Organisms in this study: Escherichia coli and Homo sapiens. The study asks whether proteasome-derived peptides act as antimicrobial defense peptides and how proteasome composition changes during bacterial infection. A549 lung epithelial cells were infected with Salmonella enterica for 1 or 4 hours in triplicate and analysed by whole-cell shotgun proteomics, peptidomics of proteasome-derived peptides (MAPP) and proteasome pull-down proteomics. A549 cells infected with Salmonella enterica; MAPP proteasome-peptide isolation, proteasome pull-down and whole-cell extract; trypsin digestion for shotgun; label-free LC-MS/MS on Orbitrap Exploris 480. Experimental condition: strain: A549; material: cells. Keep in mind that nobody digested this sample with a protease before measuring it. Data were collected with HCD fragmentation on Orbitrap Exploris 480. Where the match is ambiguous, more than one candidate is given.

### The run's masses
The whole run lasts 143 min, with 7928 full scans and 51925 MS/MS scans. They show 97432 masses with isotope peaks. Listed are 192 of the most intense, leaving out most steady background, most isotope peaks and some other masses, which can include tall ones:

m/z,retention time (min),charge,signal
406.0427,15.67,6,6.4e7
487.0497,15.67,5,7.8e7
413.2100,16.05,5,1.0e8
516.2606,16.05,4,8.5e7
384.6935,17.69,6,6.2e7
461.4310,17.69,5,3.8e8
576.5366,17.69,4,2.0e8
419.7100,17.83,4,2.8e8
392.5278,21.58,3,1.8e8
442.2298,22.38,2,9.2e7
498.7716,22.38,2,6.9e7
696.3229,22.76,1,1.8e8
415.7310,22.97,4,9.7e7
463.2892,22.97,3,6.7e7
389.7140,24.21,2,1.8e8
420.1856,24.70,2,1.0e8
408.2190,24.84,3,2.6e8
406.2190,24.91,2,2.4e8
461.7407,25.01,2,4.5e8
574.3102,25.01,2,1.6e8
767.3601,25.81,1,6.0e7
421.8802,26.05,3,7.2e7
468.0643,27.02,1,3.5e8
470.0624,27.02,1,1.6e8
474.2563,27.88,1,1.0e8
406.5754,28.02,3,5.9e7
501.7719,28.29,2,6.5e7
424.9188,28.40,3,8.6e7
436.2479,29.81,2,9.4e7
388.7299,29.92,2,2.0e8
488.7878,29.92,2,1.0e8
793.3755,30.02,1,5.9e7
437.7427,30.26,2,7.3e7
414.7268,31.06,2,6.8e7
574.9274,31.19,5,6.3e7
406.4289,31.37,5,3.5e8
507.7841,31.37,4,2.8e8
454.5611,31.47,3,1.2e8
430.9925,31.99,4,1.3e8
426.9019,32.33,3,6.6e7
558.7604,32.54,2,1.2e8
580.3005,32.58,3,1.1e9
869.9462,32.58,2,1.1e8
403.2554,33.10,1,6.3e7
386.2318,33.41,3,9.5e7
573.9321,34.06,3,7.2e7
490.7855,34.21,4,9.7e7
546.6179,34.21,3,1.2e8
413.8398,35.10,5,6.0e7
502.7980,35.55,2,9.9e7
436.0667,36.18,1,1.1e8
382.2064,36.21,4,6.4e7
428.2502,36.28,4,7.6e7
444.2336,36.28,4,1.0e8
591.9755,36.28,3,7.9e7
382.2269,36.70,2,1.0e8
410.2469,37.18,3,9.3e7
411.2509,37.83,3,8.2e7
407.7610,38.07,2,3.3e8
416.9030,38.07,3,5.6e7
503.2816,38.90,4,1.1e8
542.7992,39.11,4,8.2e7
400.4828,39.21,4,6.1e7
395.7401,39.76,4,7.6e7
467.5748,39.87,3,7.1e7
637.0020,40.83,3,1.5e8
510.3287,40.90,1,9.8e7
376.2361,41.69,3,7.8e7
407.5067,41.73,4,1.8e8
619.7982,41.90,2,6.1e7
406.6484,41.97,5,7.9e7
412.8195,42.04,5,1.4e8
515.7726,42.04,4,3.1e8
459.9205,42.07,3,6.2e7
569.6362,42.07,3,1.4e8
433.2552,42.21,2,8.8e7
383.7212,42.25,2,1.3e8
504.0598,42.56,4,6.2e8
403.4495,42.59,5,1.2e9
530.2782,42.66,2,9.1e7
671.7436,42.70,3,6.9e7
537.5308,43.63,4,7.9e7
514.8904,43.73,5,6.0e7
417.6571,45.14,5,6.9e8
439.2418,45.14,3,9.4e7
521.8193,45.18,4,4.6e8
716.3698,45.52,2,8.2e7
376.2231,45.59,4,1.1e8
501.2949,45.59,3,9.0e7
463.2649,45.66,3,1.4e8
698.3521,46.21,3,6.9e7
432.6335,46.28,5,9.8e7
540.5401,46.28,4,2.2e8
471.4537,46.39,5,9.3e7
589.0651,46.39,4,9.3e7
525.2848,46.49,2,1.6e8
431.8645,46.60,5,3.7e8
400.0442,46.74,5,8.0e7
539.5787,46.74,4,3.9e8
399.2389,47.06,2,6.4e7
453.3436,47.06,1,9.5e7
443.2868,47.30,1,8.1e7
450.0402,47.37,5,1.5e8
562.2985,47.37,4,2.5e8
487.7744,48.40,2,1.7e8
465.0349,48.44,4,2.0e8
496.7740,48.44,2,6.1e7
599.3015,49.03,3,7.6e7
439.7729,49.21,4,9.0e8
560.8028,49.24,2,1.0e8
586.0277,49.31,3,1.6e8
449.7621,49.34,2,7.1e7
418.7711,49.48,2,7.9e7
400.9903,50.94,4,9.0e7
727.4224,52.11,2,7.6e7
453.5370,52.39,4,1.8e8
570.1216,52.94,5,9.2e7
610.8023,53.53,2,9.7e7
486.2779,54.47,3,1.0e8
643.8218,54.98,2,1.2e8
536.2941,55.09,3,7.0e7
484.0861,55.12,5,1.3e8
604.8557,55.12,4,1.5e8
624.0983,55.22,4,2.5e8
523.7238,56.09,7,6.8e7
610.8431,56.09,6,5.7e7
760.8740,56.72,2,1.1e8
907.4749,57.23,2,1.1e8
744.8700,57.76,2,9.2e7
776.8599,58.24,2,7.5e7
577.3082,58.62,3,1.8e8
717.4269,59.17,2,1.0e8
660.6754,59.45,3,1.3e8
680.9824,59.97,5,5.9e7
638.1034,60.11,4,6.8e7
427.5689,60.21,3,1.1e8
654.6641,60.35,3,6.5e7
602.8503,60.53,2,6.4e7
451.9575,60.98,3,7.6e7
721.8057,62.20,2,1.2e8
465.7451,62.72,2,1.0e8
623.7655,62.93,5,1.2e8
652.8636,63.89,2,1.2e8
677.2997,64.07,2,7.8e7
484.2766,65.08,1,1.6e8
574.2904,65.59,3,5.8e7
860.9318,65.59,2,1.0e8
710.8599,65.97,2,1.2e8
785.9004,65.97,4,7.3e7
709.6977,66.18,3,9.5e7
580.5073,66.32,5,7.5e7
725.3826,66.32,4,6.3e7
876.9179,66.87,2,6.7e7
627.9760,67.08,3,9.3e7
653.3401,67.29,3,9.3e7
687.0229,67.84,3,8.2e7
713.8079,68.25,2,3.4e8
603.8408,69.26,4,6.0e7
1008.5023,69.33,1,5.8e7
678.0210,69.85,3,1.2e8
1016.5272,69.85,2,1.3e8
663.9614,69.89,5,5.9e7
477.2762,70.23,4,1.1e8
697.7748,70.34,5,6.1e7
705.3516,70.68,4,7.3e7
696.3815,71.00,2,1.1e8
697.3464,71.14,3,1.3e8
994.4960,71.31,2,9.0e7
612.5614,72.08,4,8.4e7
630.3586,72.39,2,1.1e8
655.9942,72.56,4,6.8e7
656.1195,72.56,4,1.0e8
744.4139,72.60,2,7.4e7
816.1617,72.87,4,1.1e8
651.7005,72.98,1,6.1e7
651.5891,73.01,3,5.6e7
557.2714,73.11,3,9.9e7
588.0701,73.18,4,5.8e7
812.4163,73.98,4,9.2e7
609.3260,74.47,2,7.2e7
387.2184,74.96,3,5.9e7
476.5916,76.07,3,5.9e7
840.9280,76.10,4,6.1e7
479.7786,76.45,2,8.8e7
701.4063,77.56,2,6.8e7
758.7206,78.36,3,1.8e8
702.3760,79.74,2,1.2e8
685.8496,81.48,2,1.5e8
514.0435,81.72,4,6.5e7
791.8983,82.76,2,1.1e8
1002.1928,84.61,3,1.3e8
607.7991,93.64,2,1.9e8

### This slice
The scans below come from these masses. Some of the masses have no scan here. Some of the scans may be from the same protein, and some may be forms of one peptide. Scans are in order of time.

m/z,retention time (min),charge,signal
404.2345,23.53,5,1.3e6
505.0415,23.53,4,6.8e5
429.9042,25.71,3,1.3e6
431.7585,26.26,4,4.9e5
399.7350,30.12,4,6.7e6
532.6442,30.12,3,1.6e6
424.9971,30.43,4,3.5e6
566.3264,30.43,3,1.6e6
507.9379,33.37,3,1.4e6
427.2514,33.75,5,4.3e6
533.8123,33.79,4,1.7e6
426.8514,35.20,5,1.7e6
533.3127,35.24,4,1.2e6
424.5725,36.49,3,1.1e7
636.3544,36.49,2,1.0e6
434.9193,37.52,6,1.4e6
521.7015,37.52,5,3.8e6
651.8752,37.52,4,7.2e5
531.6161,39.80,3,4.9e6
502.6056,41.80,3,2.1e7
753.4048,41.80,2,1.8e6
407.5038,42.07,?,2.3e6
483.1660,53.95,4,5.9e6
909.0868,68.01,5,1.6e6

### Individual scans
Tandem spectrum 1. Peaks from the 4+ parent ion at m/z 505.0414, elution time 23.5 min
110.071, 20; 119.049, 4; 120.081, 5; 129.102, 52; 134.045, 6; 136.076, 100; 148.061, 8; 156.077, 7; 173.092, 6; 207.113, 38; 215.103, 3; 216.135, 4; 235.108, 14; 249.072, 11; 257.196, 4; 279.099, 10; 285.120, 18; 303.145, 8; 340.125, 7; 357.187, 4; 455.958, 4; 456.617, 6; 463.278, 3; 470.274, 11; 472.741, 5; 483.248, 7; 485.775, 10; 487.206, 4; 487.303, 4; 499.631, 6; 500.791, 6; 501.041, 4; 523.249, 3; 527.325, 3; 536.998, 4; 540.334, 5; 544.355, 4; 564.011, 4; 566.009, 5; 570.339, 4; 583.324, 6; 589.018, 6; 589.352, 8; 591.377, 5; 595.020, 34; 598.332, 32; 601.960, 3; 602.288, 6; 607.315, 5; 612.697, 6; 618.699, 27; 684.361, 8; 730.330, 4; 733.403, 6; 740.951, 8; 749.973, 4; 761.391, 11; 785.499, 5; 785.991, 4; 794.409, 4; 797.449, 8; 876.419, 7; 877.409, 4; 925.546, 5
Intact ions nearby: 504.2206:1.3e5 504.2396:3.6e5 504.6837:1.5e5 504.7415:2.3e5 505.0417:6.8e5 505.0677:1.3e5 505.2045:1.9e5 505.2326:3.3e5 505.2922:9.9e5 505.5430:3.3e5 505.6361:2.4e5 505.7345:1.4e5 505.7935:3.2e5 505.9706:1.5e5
Peptide: YASSKDAIKKKLTGIKHE
How sure: confident
Labelled peaks: imm(H) (110.07); imm(Y) (136.08); y1 (148.06); y3++ (207.11); SK internal (216.14); b2 (235.11); KK internal (257.20); y2 (285.12); y12+++ (455.96); y8++ (463.28); p-NH3++++ (500.79); p-NH3++++ isotope (501.04); y9++ (527.33); y14+++ (537.00); y15+++ (566.01); y5 (583.32); y10++ (591.38); y16+++ (595.02); y17+++ (618.70); y13++ (740.95); y7 (797.45); y8 (925.55)

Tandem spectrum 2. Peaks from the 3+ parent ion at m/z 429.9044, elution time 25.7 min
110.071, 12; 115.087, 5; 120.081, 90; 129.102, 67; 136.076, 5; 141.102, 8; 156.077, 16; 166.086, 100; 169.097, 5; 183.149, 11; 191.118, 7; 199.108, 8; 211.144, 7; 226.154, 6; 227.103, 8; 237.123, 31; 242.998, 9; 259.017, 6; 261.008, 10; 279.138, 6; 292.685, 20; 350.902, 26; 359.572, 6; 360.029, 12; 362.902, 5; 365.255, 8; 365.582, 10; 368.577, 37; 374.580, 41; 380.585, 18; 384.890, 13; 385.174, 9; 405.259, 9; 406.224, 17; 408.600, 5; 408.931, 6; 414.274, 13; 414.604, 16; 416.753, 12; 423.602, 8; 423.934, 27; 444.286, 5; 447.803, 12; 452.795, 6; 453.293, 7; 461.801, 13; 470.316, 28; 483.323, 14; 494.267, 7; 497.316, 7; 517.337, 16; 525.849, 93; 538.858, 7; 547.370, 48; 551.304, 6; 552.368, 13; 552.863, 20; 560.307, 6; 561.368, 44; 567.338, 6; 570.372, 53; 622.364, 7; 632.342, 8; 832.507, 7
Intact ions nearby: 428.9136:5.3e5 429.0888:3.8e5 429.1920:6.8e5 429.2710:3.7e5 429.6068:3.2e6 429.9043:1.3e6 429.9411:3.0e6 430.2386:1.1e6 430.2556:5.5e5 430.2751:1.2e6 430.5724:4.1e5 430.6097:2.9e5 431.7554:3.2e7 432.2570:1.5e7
Peptide: APESAPLKSKM[Oxidation]I
How sure: fairly confident
Labelled peaks: a2 (141.10); b2 (169.10); y2 (279.14); b4 (385.17); y11+++ (406.22); y7++ (416.75); y4 (494.27); y10-H2O++ (551.30); y10++ (560.31); y5 (622.36); y7 (832.51)

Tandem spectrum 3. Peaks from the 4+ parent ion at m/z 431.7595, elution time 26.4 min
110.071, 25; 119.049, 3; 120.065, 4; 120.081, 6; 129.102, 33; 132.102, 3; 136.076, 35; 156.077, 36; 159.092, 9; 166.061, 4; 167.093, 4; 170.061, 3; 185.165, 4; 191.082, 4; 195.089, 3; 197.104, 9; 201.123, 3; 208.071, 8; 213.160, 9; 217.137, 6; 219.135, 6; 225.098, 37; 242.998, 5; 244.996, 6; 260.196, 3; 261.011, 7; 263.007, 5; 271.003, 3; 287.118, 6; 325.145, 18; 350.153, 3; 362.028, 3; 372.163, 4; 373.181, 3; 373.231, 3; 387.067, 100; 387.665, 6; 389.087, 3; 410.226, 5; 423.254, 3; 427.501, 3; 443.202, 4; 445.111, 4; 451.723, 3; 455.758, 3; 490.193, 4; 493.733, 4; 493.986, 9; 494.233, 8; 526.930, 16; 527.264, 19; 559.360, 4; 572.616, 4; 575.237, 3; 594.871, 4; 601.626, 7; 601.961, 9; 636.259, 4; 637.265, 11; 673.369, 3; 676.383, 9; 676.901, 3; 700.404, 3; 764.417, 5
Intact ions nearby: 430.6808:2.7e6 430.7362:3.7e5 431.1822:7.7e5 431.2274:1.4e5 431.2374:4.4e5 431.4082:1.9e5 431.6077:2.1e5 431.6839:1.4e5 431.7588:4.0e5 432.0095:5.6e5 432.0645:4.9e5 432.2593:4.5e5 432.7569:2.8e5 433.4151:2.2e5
Peptide: KMIYASSKDAIKKKL
How sure: fairly confident
Labelled peaks: y1 (132.10); imm(Y) (136.08); y2 (260.20); b3 (373.23); p-NH3++++ (427.50); y10++ (559.36); y11++ (594.87)

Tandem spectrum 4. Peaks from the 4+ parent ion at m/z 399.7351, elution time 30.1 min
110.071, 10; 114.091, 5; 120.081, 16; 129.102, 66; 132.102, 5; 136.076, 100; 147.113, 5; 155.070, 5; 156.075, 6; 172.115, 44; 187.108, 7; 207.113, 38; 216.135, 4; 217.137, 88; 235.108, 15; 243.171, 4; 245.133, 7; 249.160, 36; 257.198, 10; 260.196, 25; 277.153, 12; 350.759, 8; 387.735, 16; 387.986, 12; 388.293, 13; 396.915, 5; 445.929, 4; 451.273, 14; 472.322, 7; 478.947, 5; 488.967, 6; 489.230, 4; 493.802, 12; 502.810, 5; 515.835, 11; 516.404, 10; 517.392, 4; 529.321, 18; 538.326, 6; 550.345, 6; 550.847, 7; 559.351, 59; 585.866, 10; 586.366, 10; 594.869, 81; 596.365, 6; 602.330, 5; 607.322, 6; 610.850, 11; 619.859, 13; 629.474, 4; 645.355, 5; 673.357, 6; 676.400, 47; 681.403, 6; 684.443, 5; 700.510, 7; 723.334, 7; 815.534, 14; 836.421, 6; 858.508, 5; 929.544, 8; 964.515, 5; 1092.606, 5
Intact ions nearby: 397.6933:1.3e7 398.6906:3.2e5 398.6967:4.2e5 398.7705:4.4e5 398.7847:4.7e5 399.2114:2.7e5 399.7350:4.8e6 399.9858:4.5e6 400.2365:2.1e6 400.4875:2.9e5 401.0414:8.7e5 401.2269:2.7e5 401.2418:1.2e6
Against scan 3, the neutral mass is about 128.10 Da lighter. The peaks in common include scan 3's y1, y2, y10++ and y11++. Moved by the same mass: scan 3's b3 to 245.13 (b2 here).
Peptide: MIYASSKDAIKKKL
How sure: confident
Labelled peaks: y1-H2O (114.09); y1 (132.10); imm(Y) (136.08); YA-CO internal (207.11); SK internal (216.14); a2 (217.14); YA internal (235.11); y2-NH3 (243.17); b2 (245.13); IY-CO internal (249.16); KK internal (257.20); y2 (260.20); IY internal (277.15); y6++ (350.76); y3 (388.29); y11+++ (396.92); y12+++ (451.27); y8++ (472.32); y13+++ (488.97); y9++ (515.84); y10-H2O++ (550.35); y10-NH3++ (550.85); y10++ (559.35); y11-H2O++ (585.87); y11-NH3++ (586.37); y11++ (594.87); y5 (629.47); y12++ (676.40); y6 (700.51); y7 (815.53)

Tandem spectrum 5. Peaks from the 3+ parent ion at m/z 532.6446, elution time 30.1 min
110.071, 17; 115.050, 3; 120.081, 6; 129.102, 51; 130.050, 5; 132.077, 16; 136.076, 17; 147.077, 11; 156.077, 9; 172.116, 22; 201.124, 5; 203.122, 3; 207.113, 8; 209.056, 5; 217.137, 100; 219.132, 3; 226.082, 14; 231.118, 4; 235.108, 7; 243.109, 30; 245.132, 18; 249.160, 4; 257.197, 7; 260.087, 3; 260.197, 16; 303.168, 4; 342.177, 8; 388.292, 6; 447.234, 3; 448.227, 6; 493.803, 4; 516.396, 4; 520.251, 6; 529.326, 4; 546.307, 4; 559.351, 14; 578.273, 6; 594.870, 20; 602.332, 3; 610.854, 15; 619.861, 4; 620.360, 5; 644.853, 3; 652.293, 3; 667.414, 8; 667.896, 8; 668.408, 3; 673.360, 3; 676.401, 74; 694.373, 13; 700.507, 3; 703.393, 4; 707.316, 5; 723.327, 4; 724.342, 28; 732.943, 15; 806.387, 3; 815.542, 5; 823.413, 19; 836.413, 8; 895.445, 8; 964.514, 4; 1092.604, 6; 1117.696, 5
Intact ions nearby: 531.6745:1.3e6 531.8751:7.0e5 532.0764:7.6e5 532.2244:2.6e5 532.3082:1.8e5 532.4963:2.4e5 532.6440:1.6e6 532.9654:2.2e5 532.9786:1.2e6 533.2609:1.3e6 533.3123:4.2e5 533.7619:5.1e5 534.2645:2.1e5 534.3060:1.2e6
The same neutral mass as scan 4, in a different charge state and at about the same time. Recurring here: scan 4's b2, y2, y3, y6, y7, y10++, y11++ and y12++.
Peptide: MIYASSKDAIKKKL
How sure: confident
Labelled peaks: imm(Y) (136.08); YA-CO internal (207.11); a2 (217.14); YA internal (235.11); b2 (245.13); KK internal (257.20); y2 (260.20); SSK internal (303.17); y3 (388.29); y10++ (559.35); y11++ (594.87); y12++ (676.40); y6 (700.51); y13++ (732.94); y7 (815.54); y10 (1117.70)

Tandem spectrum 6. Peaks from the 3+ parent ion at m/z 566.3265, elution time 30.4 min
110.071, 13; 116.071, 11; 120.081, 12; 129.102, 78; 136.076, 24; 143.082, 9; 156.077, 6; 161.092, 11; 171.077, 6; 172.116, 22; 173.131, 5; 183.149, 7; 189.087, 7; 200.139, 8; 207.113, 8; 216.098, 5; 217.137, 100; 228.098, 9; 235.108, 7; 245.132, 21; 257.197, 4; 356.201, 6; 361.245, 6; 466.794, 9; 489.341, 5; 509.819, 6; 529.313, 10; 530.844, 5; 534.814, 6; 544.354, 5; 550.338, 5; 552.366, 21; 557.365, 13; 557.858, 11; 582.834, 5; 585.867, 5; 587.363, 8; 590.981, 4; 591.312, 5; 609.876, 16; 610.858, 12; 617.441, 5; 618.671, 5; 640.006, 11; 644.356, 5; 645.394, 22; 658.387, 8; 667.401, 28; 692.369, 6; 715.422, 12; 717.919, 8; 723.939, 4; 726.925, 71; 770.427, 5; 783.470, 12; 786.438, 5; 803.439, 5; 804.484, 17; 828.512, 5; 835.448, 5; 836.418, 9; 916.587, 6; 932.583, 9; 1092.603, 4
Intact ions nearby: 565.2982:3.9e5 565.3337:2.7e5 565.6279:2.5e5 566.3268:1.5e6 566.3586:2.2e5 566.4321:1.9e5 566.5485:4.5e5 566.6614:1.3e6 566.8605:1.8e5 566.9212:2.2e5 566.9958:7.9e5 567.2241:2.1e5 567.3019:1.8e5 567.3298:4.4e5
Against scan 5, the neutral mass is about 101.05 Da heavier. Shared peaks include that scan's b2. Shifted by that mass, divided by the ion's charge: that scan's y2 to 361.25 (y3 here), y3 to 489.34 (y4 here), y7 to 916.59 (y8 here), y10++ to 609.88 (y11++ here), y11++ to 645.39 (y12++ here).
Peptide: MIYASSKDAIKKKLT
How sure: confident
Labelled peaks: imm(Y) (136.08); a2 (217.14); b2 (245.13); y3 (361.25); y4 (489.34); y11++ (609.88); y5 (617.44); y12++ (645.39); y13-H2O++ (717.92); y13++ (726.93); y14++ (783.47); y8 (916.59)

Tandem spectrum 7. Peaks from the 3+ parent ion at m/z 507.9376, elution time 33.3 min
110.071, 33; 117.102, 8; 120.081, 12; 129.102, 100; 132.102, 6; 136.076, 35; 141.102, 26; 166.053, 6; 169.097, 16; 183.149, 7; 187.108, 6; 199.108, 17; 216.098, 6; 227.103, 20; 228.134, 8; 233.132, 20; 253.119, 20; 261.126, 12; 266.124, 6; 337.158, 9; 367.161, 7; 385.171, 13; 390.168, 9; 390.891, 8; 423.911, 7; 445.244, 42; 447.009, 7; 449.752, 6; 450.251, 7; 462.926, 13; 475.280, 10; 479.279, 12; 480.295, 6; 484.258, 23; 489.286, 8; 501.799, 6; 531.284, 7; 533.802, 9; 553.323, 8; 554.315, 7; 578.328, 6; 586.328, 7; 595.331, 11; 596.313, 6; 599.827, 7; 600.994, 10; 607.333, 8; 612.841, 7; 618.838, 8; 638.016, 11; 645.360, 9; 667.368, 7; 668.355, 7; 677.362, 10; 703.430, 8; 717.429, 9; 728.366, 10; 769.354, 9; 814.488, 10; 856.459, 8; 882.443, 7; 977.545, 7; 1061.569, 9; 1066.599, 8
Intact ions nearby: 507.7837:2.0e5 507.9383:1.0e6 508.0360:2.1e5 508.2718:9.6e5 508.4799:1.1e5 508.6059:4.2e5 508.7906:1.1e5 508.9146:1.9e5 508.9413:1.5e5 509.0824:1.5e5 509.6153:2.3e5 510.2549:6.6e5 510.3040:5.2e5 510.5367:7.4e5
Relative to scan 2, the neutral mass is about 234.10 Da heavier. The peaks in common include that scan's b2 and b4. Moved by the same mass, divided by the ion's charge: that scan's y4 to 728.37 (y6 here), y5 to 856.46 (y7 here), y7 to 1066.60 (y9 here), y7++ to 533.80 (y9++ here), y10++ to 677.36 (y12++ here).
Peptide: APESAPLKSKM[Oxidation]IYA
How sure: confident
Labelled peaks: imm(Y) (136.08); a2 (141.10); b2 (169.10); y2 (253.12); b4-H2O (367.16); b4 (385.17); y13+++ (484.26); y9++ (533.80); y11++ (612.84); y12-CH4SO++ (645.36); y12-H2O++ (668.36); y12++ (677.36); y6 (728.37); y7 (856.46); y9 (1066.60)

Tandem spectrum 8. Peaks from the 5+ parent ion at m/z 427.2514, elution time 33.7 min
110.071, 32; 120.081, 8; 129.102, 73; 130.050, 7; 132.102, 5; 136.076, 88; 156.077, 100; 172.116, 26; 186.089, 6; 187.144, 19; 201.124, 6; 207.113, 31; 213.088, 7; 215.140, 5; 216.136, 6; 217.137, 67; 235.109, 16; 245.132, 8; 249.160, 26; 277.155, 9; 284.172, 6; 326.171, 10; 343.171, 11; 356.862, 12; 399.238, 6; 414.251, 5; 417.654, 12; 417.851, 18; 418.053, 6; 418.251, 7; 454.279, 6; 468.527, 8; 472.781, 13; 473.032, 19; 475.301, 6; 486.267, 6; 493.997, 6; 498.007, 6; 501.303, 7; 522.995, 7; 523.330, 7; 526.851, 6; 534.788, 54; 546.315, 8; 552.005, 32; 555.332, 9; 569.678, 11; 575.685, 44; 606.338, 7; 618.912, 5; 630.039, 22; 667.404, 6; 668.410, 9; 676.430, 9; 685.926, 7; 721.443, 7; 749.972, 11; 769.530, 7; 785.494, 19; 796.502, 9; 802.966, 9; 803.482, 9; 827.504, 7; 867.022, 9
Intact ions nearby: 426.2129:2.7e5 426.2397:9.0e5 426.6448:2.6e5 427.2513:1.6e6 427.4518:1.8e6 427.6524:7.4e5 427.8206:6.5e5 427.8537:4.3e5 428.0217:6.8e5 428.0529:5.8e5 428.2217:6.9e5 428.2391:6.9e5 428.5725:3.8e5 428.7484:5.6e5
Relative to scan 6, this peptide measures about 435.26 Da heavier. Recurring here: that scan's b2. Moved by the same mass, divided by the ion's charge: scan 6's y3 to 796.50 (y7 here), y11++ to 827.50 (y15++ here).
Peptide: MIYASSKDAIKKKLTGIKH
How sure: confident
Labelled peaks: imm(H) (110.07); imm(Y) (136.08); y1 (156.08); LT-CO internal (187.14); YA-CO internal (207.11); LT internal (215.14); SK internal (216.14); a2 (217.14); YA internal (235.11); b2 (245.13); IY-CO internal (249.16); IY internal (277.16); y2 (284.17); y4 (454.28); y14+++ (523.00); y14+++ isotope (523.33); y9++ (526.85); y15+++ (552.01); y5 (555.33); y16+++ (575.69); y11++ (618.91); y17+++ (630.04); y6 (668.41); y12++ (676.43); y7 (796.50); y15++ (827.50)

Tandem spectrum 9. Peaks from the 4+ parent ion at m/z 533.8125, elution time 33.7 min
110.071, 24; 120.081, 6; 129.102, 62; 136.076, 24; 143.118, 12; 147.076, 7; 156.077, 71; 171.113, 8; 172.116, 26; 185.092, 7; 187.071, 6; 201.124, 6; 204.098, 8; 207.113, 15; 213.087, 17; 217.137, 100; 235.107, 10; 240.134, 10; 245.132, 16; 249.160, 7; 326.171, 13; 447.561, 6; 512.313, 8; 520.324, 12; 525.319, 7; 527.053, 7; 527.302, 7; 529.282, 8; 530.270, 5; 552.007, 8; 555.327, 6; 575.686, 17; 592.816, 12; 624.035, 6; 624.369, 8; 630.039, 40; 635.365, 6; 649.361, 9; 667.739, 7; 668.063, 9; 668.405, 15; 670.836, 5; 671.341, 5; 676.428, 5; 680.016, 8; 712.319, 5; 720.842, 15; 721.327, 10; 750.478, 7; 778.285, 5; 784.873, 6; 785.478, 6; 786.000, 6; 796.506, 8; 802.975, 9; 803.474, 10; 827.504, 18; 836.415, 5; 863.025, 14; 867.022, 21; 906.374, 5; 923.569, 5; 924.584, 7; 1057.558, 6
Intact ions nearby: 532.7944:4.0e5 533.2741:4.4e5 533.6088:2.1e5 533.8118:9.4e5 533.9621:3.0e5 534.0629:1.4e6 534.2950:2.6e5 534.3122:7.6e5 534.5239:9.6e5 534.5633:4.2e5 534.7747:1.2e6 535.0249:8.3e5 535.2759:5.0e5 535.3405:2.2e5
The same neutral mass as scan 8, at another charge and at about the same time. The peaks in common include that scan's y5, y6, y7, y12++, y15++, y15+++, y16+++ and y17+++.
Peptide: MIYASSKDAIKKKLTGIKH
How sure: confident
Labelled peaks: imm(H) (110.07); imm(Y) (136.08); GI-CO internal (143.12); y1 (156.08); GI internal (171.11); DA internal (187.07); YA-CO internal (207.11); a2 (217.14); YA internal (235.11); b2 (245.13); y15+++ (552.01); y5 (555.33); y16+++ (575.69); y17+++ (630.04); y18+++ (667.74); y6 (668.41); y12++ (676.43); y7 (796.51); y15++ (827.50); y16++ (863.03)

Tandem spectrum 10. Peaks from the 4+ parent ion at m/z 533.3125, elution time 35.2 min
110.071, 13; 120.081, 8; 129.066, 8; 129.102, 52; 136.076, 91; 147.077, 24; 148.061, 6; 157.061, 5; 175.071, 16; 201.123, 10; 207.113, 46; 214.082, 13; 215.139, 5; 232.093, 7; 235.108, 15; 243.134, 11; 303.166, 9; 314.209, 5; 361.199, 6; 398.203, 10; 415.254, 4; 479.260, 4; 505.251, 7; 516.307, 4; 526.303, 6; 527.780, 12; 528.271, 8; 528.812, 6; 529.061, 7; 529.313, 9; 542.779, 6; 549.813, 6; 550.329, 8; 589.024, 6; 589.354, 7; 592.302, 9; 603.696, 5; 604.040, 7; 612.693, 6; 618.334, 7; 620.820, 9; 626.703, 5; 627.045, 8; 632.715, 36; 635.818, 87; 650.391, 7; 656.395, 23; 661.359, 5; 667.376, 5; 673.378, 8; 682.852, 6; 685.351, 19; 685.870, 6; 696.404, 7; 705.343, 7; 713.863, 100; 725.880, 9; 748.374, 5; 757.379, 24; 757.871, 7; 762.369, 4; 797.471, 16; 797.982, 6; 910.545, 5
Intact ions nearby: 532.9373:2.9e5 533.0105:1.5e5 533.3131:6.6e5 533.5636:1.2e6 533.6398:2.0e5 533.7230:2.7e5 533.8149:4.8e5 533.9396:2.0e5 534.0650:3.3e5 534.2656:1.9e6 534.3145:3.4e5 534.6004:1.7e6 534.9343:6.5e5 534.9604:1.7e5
Relative to scan 1, this peptide measures about 113.08 Da heavier. Recurring here: scan 1's b2. Moved by the same mass, divided by the ion's charge: that scan's y2 to 398.20 (y3 here), y5 to 696.40 (y6 here), y7 to 910.55 (y8 here), y15+++ to 603.70 (y16+++ here), y16+++ to 632.72 (y17+++ here).
Peptide: YASSKDAIKKKLTGIKHEL
How sure: fairly confident
Labelled peaks: imm(H) (110.07); imm(Y) (136.08); a2 (207.11); b2 (235.11); y2-H2O (243.13); SSK internal (303.17); y3 (398.20); y4 (526.30); p-H2O++++ (528.81); p-NH3++++ (529.06); p-NH3++++ isotope (529.31); y16+++ (603.70); y17+++ (632.72); y18+++ (656.40); y6 (696.40); y8 (910.55)

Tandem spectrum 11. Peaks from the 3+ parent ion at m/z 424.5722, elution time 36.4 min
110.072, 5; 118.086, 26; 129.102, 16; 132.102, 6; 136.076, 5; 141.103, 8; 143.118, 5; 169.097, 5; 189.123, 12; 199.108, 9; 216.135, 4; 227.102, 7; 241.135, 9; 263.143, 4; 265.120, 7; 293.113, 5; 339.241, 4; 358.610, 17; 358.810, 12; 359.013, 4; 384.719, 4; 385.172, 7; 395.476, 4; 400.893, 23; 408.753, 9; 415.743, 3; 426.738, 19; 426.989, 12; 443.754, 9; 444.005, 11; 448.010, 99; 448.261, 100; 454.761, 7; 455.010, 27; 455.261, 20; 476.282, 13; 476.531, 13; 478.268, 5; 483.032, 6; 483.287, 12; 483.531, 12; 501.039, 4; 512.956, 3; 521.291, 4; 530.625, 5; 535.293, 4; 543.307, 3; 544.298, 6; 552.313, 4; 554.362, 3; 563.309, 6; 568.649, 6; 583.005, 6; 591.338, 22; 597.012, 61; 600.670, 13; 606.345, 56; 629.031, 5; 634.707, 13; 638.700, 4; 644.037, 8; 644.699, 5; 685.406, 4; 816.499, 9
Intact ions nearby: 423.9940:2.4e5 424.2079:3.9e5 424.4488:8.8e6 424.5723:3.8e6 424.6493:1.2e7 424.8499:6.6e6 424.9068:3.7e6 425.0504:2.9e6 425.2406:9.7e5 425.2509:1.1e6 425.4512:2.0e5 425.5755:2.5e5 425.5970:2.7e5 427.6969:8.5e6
Relative to scan 2, the neutral mass is about 16.00 Da lighter. The peaks in common include that scan's b2 and b4. Shifted by that mass, divided by the ion's charge: that scan's y2 to 263.14, y4 to 478.27, y7 to 816.50, y7++ to 408.75, y10++ to 552.31.
Peptide: APESAPLKSKMI
How sure: fairly confident
Labelled peaks: y1 (132.10); a2 (141.10); b2 (169.10); y2 (263.14); b4 (385.17); y11+++ (400.89); y7++ (408.75); y4 (478.27); y10-H2O++ (543.31); y10++ (552.31); y7 (816.50)

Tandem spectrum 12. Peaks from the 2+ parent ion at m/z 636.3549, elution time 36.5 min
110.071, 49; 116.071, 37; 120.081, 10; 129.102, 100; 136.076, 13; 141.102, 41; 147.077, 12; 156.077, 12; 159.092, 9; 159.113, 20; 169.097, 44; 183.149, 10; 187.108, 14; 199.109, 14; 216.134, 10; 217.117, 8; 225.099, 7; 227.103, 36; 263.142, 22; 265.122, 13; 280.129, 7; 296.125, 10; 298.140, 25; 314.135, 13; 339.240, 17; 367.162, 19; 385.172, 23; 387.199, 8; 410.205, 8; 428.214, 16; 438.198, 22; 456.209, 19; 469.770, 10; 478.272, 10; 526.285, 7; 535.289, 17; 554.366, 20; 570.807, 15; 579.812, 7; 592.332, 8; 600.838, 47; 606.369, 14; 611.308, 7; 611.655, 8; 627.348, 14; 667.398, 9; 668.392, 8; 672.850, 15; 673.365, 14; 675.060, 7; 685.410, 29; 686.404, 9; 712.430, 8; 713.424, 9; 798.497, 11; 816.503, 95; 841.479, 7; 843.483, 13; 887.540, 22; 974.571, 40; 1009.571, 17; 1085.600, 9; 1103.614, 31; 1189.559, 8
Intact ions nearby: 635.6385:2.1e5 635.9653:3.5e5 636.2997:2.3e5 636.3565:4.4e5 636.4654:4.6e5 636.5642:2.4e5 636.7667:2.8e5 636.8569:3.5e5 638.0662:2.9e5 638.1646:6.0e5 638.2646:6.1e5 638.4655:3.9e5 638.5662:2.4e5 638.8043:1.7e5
Same neutral mass as scan 11, in a different charge state and at about the same time. Recurring here: that scan's b2, b4, y2, y4 and y7.
Peptide: APESAPLKSKMI
How sure: confident
Labelled peaks: a2 (141.10); b2 (169.10); PE-CO internal (199.11); KS internal (216.13); PE internal (227.10); y2 (263.14); b3-H2O (280.13); PES-H2O internal (296.13); b3 (298.14); PES internal (314.14); PLK internal (339.24); b4-H2O (367.16); b4 (385.17); a5 (428.21); b5-H2O (438.20); b5 (456.21); y4 (478.27); PLKSK internal (554.37); b11++ (570.81); y11++ (600.84); y5 (606.37); p-H2O++ (627.35); PLKSKM internal (685.41); y7-H2O (798.50); y7 (816.50); y8 (887.54); y9 (974.57); b10 (1009.57); y10-H2O (1085.60); y10 (1103.61)

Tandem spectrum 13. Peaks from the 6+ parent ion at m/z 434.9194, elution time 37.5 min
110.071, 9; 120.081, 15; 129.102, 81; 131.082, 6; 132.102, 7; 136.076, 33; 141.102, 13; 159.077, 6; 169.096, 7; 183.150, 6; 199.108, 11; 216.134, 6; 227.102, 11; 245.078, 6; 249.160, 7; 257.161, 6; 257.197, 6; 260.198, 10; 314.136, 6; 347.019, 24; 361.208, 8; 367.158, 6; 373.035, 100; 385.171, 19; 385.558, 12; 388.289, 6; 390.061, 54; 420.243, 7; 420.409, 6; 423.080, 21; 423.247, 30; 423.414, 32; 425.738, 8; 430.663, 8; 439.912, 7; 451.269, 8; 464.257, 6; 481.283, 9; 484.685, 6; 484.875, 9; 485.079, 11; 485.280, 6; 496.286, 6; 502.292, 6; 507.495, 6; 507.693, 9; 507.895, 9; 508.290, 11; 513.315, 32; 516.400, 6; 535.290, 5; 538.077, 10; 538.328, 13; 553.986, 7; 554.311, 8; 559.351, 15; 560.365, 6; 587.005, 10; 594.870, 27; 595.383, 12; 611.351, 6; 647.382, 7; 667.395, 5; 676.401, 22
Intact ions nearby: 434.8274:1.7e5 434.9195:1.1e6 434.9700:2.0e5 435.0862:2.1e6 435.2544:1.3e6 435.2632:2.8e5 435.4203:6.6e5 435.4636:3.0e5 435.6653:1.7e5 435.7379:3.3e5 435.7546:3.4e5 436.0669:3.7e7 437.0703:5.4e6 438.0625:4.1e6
Relative to scan 3, this peptide measures about 880.46 Da heavier. Recurring here: that scan's y1, y2, y10++ and y11++.
Peptide: APESAPLKSKMIYASSKDAIKKKL
How sure: fairly confident
Labelled peaks: y1 (132.10); imm(Y) (136.08); a2 (141.10); b2 (169.10); y2 (260.20); PES internal (314.14); b4-H2O (367.16); b4 (385.17); y3 (388.29); y23^6 (423.08); y23^6 isotope (423.25); y23^6 2nd isotope (423.41); y12+++ (451.27); b10-H2O++ (496.29); y10++ (559.35); y11++ (594.87); y12-H2O++ (667.40); y12++ (676.40)

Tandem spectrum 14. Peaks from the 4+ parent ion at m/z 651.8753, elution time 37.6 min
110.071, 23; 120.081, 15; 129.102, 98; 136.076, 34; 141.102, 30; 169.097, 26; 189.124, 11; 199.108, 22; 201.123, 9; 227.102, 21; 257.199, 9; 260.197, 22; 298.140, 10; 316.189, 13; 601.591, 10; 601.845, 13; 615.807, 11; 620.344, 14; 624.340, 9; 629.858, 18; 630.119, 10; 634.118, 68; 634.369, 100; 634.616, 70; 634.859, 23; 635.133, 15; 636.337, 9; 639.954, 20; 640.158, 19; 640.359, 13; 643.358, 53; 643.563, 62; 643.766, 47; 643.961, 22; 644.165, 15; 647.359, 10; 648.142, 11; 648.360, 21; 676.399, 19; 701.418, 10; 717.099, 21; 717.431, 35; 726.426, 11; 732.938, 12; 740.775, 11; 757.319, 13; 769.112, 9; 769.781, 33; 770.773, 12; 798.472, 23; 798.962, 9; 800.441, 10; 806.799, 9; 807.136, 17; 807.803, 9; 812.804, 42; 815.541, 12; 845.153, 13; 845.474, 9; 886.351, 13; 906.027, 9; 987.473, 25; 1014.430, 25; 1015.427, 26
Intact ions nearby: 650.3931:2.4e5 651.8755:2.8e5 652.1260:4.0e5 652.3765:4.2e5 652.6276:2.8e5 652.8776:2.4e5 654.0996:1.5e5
The same neutral mass as scan 13, in a different charge state and at about the same time. The peaks in common include that scan's b2, y2 and y12++.
Peptide: APESAPLKSKMIYASSKDAIKKKL
How sure: fairly confident
Labelled peaks: imm(Y) (136.08); a2 (141.10); b2 (169.10); y2 (260.20); b3 (298.14); y23++++ (634.12); y23++++ isotope (634.37); y23++++ 2nd isotope (634.62); y12++ (676.40); y19+++ (717.10); y19+++ isotope (717.43); y13++ (732.94); y20+++ (740.78); y21+++ (769.78); y14++ (798.47); y22+++ (812.80); y7 (815.54); y23+++ (845.15); y16++ (906.03)

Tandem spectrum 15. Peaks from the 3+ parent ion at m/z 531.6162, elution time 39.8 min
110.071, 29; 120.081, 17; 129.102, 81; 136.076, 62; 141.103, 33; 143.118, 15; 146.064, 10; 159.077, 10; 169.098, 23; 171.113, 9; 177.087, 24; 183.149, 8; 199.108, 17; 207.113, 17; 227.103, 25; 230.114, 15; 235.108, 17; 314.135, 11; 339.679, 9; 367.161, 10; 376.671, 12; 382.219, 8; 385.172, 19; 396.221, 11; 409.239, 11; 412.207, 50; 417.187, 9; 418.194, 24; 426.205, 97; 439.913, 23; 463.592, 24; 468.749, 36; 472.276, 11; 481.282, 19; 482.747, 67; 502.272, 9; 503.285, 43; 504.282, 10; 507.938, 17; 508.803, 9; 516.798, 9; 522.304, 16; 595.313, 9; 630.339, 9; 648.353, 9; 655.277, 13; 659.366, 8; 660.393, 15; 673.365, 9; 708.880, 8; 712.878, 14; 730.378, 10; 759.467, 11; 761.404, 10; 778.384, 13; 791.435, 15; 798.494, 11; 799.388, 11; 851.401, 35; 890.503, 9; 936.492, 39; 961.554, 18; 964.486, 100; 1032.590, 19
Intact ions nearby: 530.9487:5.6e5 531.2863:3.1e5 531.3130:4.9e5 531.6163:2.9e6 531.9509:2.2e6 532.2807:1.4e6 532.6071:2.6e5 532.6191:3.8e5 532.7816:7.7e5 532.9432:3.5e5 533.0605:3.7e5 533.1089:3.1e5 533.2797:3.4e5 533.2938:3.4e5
Compared with scan 12, the neutral mass is about 321.13 Da heavier. Recurring here: that scan's b2 and b4. Shifted by that mass, divided by the ion's charge: that scan's y11++ to 761.40 (y14++ here).
Peptide: APESAPLKSKMIYAS
How sure: fairly confident
Labelled peaks: imm(Y) (136.08); a2 (141.10); y2-H2O (159.08); b2 (169.10); y2 (177.09); b4-H2O (367.16); b4 (385.17); y14+++ (507.94); y12++ (648.35); b13++ (708.88); y13++ (712.88); y14++ (761.40)

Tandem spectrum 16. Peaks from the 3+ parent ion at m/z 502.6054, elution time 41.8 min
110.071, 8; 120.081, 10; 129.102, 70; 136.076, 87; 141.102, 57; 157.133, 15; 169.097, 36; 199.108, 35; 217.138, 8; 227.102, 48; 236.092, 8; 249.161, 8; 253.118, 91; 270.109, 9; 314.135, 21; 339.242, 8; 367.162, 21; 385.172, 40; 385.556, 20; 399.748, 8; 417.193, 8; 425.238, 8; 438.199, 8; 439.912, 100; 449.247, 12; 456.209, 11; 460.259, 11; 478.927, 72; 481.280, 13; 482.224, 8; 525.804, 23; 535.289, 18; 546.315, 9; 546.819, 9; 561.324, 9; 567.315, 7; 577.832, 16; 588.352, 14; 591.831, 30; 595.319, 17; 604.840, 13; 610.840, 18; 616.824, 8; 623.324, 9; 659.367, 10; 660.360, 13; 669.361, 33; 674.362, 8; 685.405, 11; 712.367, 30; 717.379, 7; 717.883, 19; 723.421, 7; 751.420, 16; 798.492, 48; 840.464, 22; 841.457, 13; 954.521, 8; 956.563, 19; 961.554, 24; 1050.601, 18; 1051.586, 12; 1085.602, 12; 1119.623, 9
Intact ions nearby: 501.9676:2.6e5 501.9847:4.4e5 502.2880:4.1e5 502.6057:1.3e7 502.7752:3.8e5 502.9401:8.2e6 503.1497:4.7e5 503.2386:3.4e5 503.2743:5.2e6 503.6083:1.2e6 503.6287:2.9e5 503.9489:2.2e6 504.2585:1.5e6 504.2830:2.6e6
Against scan 7, this peptide measures about 16.00 Da lighter. Recurring here: that scan's b2, b4 and y2. Shifted by that mass, divided by the ion's charge: that scan's y6 to 712.37, y7 to 840.46, y9 to 1050.60, y9++ to 525.80, y11++ to 604.84.
Peptide: APESAPLKSKMIYA
How sure: confident
Labelled peaks: imm(Y) (136.08); a2 (141.10); b2 (169.10); y2 (253.12); PES internal (314.14); PLK internal (339.24); b4-H2O (367.16); b4 (385.17); b5-H2O (438.20); b5 (456.21); SKMI internal (460.26); y13+++ (478.93); PESAP internal (482.22); y9++ (525.80); y10++ (561.32); y11++ (604.84); y12-H2O++ (660.36); y12++ (669.36); PLKSKM internal (685.41); y6 (712.37); y13++ (717.88); y7 (840.46); y9 (1050.60)

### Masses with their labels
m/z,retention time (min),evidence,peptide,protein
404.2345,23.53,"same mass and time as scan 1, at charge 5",YASSKDAIKKKLTGIKHE,CFL1
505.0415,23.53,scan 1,YASSKDAIKKKLTGIKHE,CFL1
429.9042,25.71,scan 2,APESAPLKSKM[Oxidation]I,CFL1 (or a close relative)
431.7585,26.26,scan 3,KMIYASSKDAIKKKL,CFL1
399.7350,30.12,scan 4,MIYASSKDAIKKKL,CFL1
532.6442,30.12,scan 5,MIYASSKDAIKKKL,CFL1
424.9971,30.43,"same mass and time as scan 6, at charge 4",MIYASSKDAIKKKLT,CFL1
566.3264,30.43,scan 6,MIYASSKDAIKKKLT,CFL1
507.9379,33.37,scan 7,APESAPLKSKM[Oxidation]IYA,CFL1 (or a close relative)
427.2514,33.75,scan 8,MIYASSKDAIKKKLTGIKH,CFL1
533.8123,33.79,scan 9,MIYASSKDAIKKKLTGIKH,CFL1
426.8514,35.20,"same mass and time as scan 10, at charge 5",YASSKDAIKKKLTGIKHEL,CFL1
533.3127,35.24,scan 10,YASSKDAIKKKLTGIKHEL,CFL1
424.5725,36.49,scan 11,APESAPLKSKMI,CFL1 (or a close relative)
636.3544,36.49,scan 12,APESAPLKSKMI,CFL1 (or a close relative)
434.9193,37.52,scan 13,APESAPLKSKMIYASSKDAIKKKL,CFL1
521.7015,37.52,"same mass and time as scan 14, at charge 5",APESAPLKSKMIYASSKDAIKKKL,CFL1
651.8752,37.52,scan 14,APESAPLKSKMIYASSKDAIKKKL,CFL1
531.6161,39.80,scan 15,APESAPLKSKMIYAS,CFL1 (or a close relative)
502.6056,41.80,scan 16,APESAPLKSKMIYA,CFL1 (or a close relative)
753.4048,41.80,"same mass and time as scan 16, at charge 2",APESAPLKSKMIYA,CFL1 (or a close relative)
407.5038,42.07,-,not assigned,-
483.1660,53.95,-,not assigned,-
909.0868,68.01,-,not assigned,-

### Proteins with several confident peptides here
- Scans 1, 2, 3, 4, 5, 6, 7, 8, 9, 10, 11, 12, 13, 14, 15 and 16: 10 peptides of Cofilin-1 (CFL1, P23528). These scans cover residues 105-135 of its 166 residues. 3 of the peptides could also come from a close relative.